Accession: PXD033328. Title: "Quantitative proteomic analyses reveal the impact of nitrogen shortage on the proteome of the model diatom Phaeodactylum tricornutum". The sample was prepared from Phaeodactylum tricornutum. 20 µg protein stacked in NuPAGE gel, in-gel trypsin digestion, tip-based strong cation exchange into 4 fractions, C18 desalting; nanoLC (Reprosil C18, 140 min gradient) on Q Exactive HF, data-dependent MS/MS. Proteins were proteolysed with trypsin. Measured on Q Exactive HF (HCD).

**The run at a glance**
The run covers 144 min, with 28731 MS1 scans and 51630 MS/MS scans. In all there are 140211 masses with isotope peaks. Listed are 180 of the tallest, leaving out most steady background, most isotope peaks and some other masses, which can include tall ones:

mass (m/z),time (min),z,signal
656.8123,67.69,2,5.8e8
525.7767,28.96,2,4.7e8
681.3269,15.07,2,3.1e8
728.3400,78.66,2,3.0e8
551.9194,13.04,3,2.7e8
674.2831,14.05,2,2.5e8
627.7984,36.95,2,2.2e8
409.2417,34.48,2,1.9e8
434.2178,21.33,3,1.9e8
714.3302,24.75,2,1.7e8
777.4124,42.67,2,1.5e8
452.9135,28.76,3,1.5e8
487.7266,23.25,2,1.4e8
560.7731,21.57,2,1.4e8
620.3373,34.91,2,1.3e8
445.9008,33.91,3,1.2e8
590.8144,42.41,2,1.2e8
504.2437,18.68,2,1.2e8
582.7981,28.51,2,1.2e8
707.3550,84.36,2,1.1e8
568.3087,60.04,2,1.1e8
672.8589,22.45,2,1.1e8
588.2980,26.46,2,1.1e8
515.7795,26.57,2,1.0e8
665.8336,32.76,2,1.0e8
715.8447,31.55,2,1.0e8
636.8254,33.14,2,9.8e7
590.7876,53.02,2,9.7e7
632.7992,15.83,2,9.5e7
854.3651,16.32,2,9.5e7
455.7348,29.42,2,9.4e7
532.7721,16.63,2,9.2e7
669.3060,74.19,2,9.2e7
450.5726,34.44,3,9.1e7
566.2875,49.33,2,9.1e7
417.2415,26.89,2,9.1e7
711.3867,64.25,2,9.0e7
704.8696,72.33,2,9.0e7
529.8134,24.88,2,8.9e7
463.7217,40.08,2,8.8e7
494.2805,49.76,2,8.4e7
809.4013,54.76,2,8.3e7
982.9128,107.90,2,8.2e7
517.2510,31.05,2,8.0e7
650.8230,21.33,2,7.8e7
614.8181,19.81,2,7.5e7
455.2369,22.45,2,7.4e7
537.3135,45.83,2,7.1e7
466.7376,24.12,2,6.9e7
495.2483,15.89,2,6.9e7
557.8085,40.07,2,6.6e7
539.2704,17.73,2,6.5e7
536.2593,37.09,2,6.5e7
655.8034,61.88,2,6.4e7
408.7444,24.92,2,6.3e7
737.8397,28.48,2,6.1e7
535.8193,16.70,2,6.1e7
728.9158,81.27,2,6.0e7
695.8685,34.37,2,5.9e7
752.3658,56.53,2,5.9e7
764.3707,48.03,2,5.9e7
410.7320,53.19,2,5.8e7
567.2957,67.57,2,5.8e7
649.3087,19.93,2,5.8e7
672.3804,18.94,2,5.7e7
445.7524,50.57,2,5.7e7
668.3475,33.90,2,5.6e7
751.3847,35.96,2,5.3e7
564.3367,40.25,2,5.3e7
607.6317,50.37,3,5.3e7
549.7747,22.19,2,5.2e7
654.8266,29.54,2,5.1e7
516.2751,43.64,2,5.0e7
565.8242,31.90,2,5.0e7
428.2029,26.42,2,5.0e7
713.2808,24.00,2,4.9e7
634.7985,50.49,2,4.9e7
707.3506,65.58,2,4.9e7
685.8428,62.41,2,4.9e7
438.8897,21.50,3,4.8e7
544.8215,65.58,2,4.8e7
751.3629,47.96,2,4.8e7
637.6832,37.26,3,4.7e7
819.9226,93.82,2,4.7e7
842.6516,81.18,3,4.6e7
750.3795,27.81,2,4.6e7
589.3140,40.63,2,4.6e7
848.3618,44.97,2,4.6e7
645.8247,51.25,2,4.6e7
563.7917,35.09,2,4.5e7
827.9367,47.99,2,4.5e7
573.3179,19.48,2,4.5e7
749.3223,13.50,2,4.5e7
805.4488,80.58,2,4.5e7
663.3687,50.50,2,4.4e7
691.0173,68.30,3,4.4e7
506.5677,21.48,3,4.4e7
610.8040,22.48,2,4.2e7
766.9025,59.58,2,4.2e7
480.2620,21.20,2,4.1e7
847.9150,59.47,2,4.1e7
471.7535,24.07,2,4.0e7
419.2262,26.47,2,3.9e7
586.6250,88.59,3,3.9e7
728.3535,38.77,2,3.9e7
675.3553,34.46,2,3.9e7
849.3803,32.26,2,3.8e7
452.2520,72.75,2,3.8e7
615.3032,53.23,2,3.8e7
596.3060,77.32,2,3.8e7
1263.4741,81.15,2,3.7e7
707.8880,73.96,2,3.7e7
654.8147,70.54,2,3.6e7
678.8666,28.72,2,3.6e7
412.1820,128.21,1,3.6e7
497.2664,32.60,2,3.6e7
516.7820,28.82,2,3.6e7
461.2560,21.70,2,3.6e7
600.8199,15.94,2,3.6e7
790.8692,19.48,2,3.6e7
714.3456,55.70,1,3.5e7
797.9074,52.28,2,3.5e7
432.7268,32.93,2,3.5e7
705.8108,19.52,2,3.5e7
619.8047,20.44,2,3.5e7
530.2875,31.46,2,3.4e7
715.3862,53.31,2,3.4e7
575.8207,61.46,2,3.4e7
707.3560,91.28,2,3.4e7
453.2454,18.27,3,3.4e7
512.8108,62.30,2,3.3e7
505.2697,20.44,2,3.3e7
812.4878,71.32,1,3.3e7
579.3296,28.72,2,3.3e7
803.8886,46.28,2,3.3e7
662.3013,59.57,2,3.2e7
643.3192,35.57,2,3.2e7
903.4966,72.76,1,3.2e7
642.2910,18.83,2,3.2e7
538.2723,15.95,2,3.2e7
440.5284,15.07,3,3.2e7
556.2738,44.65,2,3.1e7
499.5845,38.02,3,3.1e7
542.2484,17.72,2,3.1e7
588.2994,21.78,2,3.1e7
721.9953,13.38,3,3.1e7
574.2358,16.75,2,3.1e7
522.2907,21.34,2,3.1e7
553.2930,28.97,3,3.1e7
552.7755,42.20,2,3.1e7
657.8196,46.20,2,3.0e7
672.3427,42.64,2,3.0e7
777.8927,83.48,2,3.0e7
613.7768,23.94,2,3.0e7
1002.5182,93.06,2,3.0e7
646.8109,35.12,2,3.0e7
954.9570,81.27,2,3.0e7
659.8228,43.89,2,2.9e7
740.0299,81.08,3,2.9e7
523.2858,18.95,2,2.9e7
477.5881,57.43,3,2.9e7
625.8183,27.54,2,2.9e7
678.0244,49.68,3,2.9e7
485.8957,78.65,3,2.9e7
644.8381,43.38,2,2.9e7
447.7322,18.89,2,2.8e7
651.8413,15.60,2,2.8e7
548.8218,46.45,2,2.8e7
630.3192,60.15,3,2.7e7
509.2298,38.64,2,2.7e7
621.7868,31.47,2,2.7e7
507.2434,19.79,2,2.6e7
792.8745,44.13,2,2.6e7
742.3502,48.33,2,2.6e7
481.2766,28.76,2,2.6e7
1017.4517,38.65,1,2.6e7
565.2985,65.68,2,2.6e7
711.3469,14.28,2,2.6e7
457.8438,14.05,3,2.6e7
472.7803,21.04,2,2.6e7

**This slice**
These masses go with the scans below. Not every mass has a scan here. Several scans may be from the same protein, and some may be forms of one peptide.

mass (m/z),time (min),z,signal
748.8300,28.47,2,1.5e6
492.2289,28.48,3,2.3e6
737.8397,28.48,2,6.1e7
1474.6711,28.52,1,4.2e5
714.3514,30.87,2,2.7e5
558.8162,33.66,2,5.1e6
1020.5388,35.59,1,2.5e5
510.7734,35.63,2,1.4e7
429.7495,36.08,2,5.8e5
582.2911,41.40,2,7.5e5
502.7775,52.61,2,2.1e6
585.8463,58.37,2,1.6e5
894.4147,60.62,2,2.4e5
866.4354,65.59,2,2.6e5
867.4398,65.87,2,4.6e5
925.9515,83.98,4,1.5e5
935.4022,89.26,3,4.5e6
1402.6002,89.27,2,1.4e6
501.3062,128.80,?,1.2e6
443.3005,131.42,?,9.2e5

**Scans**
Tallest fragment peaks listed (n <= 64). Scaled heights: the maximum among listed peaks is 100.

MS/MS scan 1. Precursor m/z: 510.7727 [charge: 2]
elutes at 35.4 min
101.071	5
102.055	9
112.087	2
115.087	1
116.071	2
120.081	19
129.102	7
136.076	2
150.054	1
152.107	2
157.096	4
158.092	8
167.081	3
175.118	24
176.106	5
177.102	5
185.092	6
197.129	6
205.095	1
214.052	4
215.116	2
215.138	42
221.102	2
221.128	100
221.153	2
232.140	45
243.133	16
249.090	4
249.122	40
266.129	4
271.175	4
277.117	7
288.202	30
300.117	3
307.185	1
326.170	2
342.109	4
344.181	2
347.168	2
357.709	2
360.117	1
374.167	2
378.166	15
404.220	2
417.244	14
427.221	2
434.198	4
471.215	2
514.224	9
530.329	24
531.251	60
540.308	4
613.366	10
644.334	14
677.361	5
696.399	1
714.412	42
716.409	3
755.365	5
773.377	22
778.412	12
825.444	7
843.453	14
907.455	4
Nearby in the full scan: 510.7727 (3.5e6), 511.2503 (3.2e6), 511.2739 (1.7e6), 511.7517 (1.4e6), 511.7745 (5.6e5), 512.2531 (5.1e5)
Explained peaks:
175.12	y1
288.20	y2
417.24	y3
530.33	y4
677.36	y5
778.41	y6
907.46	y7
243.13	b2
344.18	b3
158.09	y1-NH3
271.18	y2-NH3
613.37	y5-CH4SO
714.41	y6-CH4SO
843.45	y7-CH4SO
326.17	b3-H2O
427.22	b4-CH4SO
215.14	a2
102.06	imm(E)
112.09	imm(R-NH3)
Interpretation: LETM[Oxidation]IEIR, probability 0.99
Source protein: GLNA, glutamine synthase (GLNA, B7G6Q6)

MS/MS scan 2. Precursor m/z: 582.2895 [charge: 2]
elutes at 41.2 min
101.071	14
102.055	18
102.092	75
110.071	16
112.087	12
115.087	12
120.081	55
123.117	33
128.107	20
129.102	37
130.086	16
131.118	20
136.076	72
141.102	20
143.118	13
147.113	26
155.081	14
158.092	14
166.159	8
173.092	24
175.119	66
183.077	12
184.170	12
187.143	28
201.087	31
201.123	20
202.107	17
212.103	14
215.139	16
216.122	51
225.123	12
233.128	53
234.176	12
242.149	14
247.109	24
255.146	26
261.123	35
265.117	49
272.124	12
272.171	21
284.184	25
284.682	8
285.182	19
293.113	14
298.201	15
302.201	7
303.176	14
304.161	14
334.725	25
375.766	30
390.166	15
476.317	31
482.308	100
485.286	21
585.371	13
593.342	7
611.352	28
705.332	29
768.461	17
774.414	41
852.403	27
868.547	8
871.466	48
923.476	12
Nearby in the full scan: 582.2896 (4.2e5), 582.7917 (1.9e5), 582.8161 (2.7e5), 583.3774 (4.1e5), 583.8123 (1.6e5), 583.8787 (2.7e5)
Explained peaks:
175.12	y1
272.17	y2
482.31	y4
611.35	y5
774.41	y6
871.47	y7
293.11	b2
390.17	b3
158.09	y1-NH3
255.15	y2-NH3
593.34	y5-H2O
102.06	a1
265.12	a2
112.09	imm(R-NH3)
136.08	imm(Y)
Interpretation: EYPYEPLPR, probability 0.99
Source protein: HMA domain-containing protein (PTTT1_LOCUS26392, A0A8J9S8C8)

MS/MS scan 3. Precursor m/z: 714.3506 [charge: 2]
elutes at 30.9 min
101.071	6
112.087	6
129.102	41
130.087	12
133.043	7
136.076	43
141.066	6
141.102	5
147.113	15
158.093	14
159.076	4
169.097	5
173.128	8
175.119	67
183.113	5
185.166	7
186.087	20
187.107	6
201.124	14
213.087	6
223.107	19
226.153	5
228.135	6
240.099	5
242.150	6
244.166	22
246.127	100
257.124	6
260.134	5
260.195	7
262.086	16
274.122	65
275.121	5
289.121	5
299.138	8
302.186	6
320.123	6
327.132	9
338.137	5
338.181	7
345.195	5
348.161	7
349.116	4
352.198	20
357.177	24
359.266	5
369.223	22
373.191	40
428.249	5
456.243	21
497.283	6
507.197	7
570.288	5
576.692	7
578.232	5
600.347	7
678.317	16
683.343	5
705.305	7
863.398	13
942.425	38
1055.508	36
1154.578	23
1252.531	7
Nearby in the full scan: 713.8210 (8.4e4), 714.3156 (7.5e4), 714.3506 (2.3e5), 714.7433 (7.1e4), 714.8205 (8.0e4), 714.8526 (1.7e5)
Explained peaks:
175.12	y1
369.22	y3
497.28	y4
942.43	y8
1055.51	y9
1154.58	y10
274.12	b2
373.19	b3
158.09	y1-NH3
352.20	y3-NH3
133.04	a1
246.13	a2
345.20	a3
228.14	IN internal
101.07	imm(Q)
112.09	imm(R-NH3)
Interpretation: C[Carbamidomethyl]LVINDSEQPPR, probability 0.99
Source protein: HMA domain-containing protein (PTTT1_LOCUS26392, A0A8J9S8C8)

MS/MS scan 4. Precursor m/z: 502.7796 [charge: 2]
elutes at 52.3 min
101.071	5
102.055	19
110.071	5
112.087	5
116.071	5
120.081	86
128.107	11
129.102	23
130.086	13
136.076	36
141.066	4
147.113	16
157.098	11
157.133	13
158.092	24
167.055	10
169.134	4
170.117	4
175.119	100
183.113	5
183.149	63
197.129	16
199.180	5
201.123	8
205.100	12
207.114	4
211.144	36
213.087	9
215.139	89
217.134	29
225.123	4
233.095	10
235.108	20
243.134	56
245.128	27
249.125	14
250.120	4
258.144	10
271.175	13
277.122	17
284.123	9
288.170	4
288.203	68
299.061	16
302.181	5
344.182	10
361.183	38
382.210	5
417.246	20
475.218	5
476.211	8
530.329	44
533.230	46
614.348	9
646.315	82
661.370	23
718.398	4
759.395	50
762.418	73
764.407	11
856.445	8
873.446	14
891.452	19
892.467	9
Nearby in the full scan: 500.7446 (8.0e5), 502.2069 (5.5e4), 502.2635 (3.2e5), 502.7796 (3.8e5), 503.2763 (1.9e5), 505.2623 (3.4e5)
Relative to scan 1, the neutral mass is about 15.99 Da lighter. Recurring here: scan 1's b2, b3, y1, y2, y3 and y4. Shifted by that mass: scan 1's y5 to 661.37, y6 to 762.42, y7 to 891.45.
Explained peaks:
175.12	y1
288.20	y2
417.25	y3
530.33	y4
661.37	y5
762.42	y6
891.45	y7
243.13	b2
344.18	b3
475.22	b4
158.09	y1-NH3
271.18	y2-NH3
873.45	y7-H2O
225.12	b2-H2O
215.14	a2
102.06	imm(E)
112.09	imm(R-NH3)
Interpretation: LETMIEIR, probability 0.90
Source protein: GLNA, glutamine synthase (GLNA, B7G6Q6)
Probable second peptide in the scan: FPIIGDADR, 2+, precursor 502.26. Ions: b2 245.13, y3 361.18, y4 476.21, y5 533.23, y6 646.32, y7 759.40, y8 856.45

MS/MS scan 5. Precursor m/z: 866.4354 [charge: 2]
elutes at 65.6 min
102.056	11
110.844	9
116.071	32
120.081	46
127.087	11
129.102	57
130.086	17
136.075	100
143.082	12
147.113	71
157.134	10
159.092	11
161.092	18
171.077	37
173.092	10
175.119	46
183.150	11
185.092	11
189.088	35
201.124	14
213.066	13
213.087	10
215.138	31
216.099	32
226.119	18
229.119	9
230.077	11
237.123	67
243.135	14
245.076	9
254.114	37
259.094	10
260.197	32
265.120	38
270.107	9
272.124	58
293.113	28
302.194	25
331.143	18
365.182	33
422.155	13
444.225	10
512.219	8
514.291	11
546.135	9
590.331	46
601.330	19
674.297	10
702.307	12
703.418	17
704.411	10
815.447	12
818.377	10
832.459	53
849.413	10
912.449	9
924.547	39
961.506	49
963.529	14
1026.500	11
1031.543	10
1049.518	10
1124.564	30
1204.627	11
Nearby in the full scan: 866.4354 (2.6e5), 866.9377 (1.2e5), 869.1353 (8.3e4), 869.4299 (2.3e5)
Explained peaks:
175.12	y1
514.29	y4
601.33	y5
815.45	y7
1031.54	y9
243.14	b2
215.14	a2
102.06	imm(E)
Interpretation: IEEDLTDTTLSPLER, probability 0.65
Source protein: HMA domain-containing protein (PTTT1_LOCUS26392, A0A8J9S8C8), if the peptide is right

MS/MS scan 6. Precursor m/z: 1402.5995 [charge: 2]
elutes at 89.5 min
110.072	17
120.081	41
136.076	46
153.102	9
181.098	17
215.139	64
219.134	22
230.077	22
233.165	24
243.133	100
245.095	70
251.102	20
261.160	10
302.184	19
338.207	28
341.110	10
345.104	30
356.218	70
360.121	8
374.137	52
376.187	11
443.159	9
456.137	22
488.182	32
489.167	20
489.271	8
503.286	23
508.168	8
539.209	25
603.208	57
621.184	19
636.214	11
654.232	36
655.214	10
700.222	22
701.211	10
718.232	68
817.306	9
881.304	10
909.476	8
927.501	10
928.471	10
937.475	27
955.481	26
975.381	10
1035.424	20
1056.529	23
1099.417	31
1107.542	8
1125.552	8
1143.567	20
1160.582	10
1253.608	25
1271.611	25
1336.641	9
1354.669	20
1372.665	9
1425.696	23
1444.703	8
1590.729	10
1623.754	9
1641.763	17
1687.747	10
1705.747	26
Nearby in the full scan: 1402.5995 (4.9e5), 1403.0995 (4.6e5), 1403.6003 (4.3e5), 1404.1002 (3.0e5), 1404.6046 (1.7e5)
Explained peaks:
219.13	y2
1099.42	y9
243.13	b2
356.22	b3
503.29	b4
955.48	b8
1056.53	b9
1143.57	b10
1271.61	b11
1372.67	b12
1590.73	b14
1705.75	b15
1035.42	y9-CH4SO
338.21	b3-H2O
937.48	b8-H2O
1125.55	b10-H2O
1253.61	b11-H2O
1354.67	b12-H2O
1425.70	b13-H2O
1641.76	b15-CH4SO
1687.75	b15-H2O
215.14	a2
230.08	ND internal
233.17	LF-CO internal
245.10	PM[Oxidation] internal
251.10	YS internal
261.16	LF internal
345.10	NDD internal
360.12	M[Oxidation]DP internal
374.14	PM[Oxidation]E internal
376.19	FLD internal
489.27	LFLD internal
603.21	PM[Oxidation]END internal
718.23	PM[Oxidation]ENDD internal
110.07	imm(H)
120.08	imm(F)
136.08	imm(Y)
Interpretation: ELLFLDSHTSQTAM[Oxidation]DPM[Oxidation]ENDDYSI, probability 0.90
Source protein: GLNA, glutamine synthase (GLNA, B7G6Q6)

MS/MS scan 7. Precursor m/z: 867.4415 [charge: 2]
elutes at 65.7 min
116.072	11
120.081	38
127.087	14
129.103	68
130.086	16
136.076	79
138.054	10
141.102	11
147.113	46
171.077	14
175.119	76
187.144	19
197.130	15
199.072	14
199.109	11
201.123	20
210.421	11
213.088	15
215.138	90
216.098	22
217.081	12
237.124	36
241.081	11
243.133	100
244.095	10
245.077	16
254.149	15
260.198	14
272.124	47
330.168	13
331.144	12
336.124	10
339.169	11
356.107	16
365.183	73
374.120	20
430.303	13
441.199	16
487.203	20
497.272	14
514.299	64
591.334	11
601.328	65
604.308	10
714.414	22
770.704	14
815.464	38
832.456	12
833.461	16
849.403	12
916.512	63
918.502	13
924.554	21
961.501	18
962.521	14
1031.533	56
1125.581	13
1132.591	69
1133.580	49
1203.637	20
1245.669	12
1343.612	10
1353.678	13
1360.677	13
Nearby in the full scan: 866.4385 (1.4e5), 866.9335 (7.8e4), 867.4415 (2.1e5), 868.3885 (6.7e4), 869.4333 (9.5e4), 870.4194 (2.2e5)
Explained peaks:
175.12	y1
514.30	y4
601.33	y5
714.41	y6
815.46	y7
916.51	y8
1031.53	y9
1132.59	y10
1245.67	y11
1360.68	y12
243.13	b2
487.20	b4
497.27	y4-NH3
215.14	a2
199.07	TD-H2O internal
201.12	LS internal
217.08	TD internal
245.08	ED internal
330.17	DLT internal
356.11	EED-H2O internal
374.12	EED internal
Interpretation: IEEDLTDTTLSPLER picked at isotope +2, probability 0.99
Source protein: HMA domain-containing protein (PTTT1_LOCUS26392, A0A8J9S8C8)

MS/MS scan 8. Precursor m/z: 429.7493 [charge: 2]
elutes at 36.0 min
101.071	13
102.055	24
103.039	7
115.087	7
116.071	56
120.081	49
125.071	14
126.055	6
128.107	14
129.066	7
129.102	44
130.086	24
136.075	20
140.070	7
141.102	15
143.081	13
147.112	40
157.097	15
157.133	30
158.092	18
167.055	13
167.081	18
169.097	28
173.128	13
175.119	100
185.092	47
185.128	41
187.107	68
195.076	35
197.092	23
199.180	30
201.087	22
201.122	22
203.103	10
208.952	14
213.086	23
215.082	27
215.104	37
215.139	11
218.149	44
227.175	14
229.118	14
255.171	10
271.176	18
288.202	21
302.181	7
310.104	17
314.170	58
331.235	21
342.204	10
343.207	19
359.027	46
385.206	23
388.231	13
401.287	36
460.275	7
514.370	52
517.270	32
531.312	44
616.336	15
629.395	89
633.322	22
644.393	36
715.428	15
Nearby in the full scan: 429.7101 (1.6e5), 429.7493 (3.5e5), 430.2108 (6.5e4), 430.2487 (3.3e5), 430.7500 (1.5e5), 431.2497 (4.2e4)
Explained peaks:
147.11	y1
218.15	y2
331.24	y3
460.28	y4
531.31	y5
644.39	y6
715.43	y7
215.10	b2
129.10	y1-H2O
130.09	y1-NH3
201.12	y2-NH3
197.09	b2-H2O
116.07	a1
187.11	a2
314.17	LAE internal
385.21	ALAE internal
102.06	imm(E)
Interpretation: [Acetyl]-TALAEIAK, probability 0.85
Source protein: GLNA, glutamine synthase (GLNA, B7G6Q6)

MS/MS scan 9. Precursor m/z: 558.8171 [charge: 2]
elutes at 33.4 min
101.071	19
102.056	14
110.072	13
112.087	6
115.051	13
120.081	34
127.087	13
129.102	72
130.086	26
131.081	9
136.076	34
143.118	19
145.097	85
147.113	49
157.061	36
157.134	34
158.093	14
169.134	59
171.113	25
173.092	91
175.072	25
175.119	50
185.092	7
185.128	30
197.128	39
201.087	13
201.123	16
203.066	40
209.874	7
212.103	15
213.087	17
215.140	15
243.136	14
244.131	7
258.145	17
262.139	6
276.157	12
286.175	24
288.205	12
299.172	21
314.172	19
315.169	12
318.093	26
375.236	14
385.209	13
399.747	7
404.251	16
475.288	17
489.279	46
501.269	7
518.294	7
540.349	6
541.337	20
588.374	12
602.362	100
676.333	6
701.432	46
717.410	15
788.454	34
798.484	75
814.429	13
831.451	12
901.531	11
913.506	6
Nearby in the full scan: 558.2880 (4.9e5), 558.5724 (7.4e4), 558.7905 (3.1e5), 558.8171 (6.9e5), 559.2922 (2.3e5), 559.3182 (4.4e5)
Explained peaks: -
Interpretation: unknown

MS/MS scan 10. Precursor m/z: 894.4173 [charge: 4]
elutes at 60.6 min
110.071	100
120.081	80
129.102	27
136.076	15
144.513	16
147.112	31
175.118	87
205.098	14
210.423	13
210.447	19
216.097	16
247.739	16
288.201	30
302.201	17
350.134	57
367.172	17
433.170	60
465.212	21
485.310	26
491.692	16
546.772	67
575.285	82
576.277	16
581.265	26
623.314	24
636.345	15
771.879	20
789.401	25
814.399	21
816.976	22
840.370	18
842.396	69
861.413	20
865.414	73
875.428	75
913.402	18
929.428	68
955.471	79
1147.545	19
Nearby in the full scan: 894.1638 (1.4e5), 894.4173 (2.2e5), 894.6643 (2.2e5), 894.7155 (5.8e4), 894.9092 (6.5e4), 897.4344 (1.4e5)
Explained peaks:
175.12	y1
581.27	y5
929.43	y8
465.21	y8^2
842.40	b7
955.47	b8
546.77	b9^2
575.29	b10^2
789.40	b14^2
623.31	b11-NH3^2
814.40	a7
216.10	TN internal
110.07	imm(H)
120.08	imm(F)
Interpretation: IRDDENVLHGLSLDGNFSETNTTDPNHSTM[Oxidation]AR picked at isotope +2, probability 0.65; or IRDDENVLHGLSLDGN[Deamidated]FSETNTTDPNHSTM[Oxidation]AR picked at isotope +1, probability 0.20
Either deamidation, or the instrument picked a heavier isotope.
Source protein: HMA domain-containing protein (PTTT1_LOCUS26392, A0A8J9S8C8)

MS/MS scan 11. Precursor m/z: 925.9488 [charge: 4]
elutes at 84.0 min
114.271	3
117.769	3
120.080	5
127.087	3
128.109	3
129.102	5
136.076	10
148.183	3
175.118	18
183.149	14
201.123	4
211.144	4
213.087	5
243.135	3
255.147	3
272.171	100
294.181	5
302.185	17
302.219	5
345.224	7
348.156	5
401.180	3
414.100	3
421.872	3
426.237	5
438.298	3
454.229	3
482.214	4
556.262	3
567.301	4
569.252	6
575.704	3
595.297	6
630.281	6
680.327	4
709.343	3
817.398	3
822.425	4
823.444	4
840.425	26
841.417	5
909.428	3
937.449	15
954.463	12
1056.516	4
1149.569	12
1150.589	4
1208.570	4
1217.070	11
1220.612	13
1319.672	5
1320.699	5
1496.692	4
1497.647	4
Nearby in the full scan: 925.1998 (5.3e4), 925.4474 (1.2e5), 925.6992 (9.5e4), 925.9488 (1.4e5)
Explained peaks:
175.12	y1
272.17	y2
630.28	y5
840.43	y7
954.46	y8
482.21	b4
595.30	b5
709.34	b7
822.43	b8
937.45	b9
1217.07	b22^2
255.15	y2-NH3
1150.59	y10-H2O
567.30	a5
183.15	PL-CO internal
201.12	VT internal
211.14	PL internal
213.09	DP internal
243.14	LE internal
426.24	PLTN internal
454.23	NPIE internal
569.25	PIEND internal
Interpretation: AWSHLGGLDPEDLENRPVTETDPLTNPIENDPR picked at isotope +3, probability 0.85
Source protein: HMA domain-containing protein (PTTT1_LOCUS26392, A0A8J9S8C8)

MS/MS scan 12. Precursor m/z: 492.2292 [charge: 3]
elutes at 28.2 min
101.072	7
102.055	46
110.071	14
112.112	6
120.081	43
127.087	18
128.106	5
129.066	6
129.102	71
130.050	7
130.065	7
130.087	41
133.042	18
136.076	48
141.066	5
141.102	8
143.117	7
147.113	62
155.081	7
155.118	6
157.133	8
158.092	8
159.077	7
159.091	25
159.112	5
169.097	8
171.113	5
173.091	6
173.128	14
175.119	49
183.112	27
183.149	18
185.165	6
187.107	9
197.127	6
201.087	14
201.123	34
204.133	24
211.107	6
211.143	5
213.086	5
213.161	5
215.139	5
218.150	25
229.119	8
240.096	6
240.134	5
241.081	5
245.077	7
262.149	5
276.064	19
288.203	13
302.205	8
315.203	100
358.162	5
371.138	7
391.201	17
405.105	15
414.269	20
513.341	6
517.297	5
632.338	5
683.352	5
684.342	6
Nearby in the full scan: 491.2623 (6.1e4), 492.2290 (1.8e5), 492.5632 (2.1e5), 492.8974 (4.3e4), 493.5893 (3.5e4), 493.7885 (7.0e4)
Explained peaks:
147.11	y1
218.15	y2
315.20	y3
414.27	y4
513.34	y5
229.12	b2
129.10	y1-H2O
130.09	y1-NH3
211.11	b2-H2O
371.14	b3-H2O
102.06	a1
201.12	a2
358.16	EEV internal
405.11	C[Carbamidomethyl]DE internal
133.04	imm(C(cam))
Interpretation: EVC[Carbamidomethyl]DEAEEVVPAK, probability 0.99
Source protein: GLNA, glutamine synthase (GLNA, B7G6Q6)

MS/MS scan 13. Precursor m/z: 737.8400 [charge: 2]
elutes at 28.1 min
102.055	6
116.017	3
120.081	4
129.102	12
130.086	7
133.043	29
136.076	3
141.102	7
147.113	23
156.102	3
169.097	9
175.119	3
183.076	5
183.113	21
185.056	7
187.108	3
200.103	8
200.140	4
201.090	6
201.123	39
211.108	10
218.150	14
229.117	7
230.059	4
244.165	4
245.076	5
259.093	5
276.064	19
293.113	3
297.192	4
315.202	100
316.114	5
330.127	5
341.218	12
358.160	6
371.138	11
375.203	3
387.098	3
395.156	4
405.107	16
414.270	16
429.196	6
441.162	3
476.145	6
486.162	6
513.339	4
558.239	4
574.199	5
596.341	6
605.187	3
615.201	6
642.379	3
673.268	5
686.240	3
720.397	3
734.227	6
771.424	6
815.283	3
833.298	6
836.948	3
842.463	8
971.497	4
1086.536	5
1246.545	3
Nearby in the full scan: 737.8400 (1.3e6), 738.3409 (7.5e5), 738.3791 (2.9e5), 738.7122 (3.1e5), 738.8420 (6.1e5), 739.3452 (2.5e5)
Same neutral mass as scan 12, in a different charge state and at about the same time. The peaks in common include that scan's b2, y1, y2, y3, y4 and y5.
Explained peaks:
147.11	y1
218.15	y2
315.20	y3
414.27	y4
513.34	y5
642.38	y6
771.42	y7
842.46	y8
971.50	y9
1086.54	y10
229.12	b2
833.30	b7
129.10	y1-H2O
130.09	y1-NH3
200.14	y2-H2O
297.19	y3-H2O
211.11	b2-H2O
371.14	b3-H2O
486.16	b4-H2O
615.20	b5-H2O
686.24	b6-H2O
815.28	b7-H2O
102.06	a1
201.12	a2
141.10	PA-CO internal
169.10	PA internal
245.08	DE internal
259.09	EE internal
276.06	C[Carbamidomethyl]D internal
316.11	DEA internal
330.13	EAE internal
358.16	EEV internal
387.10	C[Carbamidomethyl]DE-H2O internal
405.11	C[Carbamidomethyl]DE internal
429.20	AEEV internal
476.15	C[Carbamidomethyl]DEA internal
133.04	imm(C(cam))
Interpretation: EVC[Carbamidomethyl]DEAEEVVPAK, probability 0.99
Source protein: GLNA, glutamine synthase (GLNA, B7G6Q6)

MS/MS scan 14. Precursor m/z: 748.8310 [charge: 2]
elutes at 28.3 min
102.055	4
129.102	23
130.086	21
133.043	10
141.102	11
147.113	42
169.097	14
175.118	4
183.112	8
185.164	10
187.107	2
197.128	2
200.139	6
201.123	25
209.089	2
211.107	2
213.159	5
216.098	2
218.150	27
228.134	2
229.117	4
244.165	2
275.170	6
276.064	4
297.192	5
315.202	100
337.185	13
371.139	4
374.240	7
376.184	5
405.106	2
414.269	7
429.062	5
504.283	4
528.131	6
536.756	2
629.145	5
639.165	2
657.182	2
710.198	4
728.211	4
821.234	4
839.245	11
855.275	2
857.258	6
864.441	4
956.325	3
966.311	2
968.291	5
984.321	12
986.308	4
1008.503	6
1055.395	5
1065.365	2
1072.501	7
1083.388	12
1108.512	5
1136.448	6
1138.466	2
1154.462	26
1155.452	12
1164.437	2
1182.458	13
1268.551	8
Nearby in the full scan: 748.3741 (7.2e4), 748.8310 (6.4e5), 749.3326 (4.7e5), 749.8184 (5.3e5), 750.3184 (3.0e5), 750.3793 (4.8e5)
Compared with scan 12, this peptide measures about 21.98 Da heavier. Shared peaks include scan 12's b2, y1, y2, y3 and y4.
Explained peaks:
147.11	y1
218.15	y2
315.20	y3
414.27	y4
864.44	y8
1108.51	y10
1268.55	y11
229.12	b2
984.32	b8
1083.39	b9
1182.46	b10
129.10	y1-H2O
130.09	y1-NH3
200.14	y2-H2O
297.19	y3-H2O
211.11	b2-H2O
371.14	b3-H2O
966.31	b8-H2O
1164.44	b10-H2O
102.06	a1
201.12	a2
956.33	a8
1055.40	a9
1154.46	a10
141.10	PA-CO internal
169.10	PA internal
197.13	VP internal
276.06	C[Carbamidomethyl]D internal
405.11	C[Carbamidomethyl]DE internal
133.04	imm(C(cam))
Interpretation: EVC[Carbamidomethyl]DEAEEVVPAK and a sodium ion in place of a proton (+21.982 Da), position not fixed by the fragments, probability 0.90
Source protein: GLNA, glutamine synthase (GLNA, B7G6Q6)

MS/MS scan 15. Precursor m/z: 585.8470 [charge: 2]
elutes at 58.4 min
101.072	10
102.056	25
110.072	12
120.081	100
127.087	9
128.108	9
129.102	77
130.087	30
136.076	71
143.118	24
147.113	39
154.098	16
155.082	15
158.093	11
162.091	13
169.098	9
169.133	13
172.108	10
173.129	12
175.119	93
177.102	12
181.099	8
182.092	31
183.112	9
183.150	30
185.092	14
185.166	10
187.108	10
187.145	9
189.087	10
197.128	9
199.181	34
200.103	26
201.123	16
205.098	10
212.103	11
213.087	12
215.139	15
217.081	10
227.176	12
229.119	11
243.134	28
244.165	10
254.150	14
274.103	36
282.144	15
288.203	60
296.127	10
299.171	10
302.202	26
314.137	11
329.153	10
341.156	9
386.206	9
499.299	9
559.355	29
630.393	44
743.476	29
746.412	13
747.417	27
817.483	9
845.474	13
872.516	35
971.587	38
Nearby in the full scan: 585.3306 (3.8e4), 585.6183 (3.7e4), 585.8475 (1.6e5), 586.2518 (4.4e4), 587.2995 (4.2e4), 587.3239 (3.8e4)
Explained peaks:
175.12	y1
288.20	y2
559.36	y5
630.39	y6
743.48	y7
872.52	y8
971.59	y9
200.10	b2
299.17	b3
158.09	y1-NH3
182.09	b2-H2O
282.14	b3-NH3
101.07	a1
172.11	a2
102.06	imm(E)
Interpretation: QAVELAATVLR, probability 0.99
Source protein: asparagine--tRNA ligase (PTTT1_LOCUS23191, A0A8J9T5V9)

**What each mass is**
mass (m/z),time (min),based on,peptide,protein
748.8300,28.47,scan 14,EVC[Carbamidomethyl]DEAEEVVPAK + a sodium ion in place of a proton (+21.982 Da) (site open),GLNA
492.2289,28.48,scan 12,EVC[Carbamidomethyl]DEAEEVVPAK,GLNA
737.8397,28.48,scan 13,EVC[Carbamidomethyl]DEAEEVVPAK,GLNA
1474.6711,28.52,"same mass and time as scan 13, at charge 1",EVC[Carbamidomethyl]DEAEEVVPAK,GLNA
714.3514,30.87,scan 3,C[Carbamidomethyl]LVINDSEQPPR,HMA domain-containing protein (A0A8J9S8C8)
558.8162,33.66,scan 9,not assigned,-
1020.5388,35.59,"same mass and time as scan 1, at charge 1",LETM[Oxidation]IEIR,GLNA
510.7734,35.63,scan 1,LETM[Oxidation]IEIR,GLNA
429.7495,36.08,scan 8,[Acetyl]-TALAEIAK,GLNA
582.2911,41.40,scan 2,EYPYEPLPR,HMA domain-containing protein (A0A8J9S8C8)
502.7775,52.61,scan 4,LETMIEIR,GLNA
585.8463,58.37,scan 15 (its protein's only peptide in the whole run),QAVELAATVLR,asparagine--tRNA ligase (A0A8J9T5V9) (rests on one peptide)
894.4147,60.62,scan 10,IRDDENVLHGLSLDGNFSETNTTDPNHSTM[Oxidation]AR picked at isotope +2 (uncertain),HMA domain-containing protein (A0A8J9S8C8)
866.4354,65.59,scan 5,IEEDLTDTTLSPLER (uncertain),"HMA domain-containing protein (A0A8J9S8C8), if the peptide is right"
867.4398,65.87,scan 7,IEEDLTDTTLSPLER picked at isotope +2,HMA domain-containing protein (A0A8J9S8C8)
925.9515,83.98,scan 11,AWSHLGGLDPEDLENRPVTETDPLTNPIENDPR picked at isotope +3,HMA domain-containing protein (A0A8J9S8C8)
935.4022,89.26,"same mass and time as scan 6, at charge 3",ELLFLDSHTSQTAM[Oxidation]DPM[Oxidation]ENDDYSI,GLNA
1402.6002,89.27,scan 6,ELLFLDSHTSQTAM[Oxidation]DPM[Oxidation]ENDDYSI,GLNA
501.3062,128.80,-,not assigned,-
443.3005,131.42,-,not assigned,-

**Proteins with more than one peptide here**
- Scans 1, 4, 6, 8, 12, 13 and 14: 4 peptides of GLNA, glutamine synthase (GLNA, B7G6Q6). These scans cover residues 641-648, 664-684 and 693-716 of its 716 residues.
- Scans 2, 3, 7, 10 and 11: 5 peptides of HMA domain-containing protein (PTTT1_LOCUS26392, A0A8J9S8C8). These scans cover residues 21-53, 77-85, 158-169 and 190-236 of its 470 residues. Scan 5 may belong here too.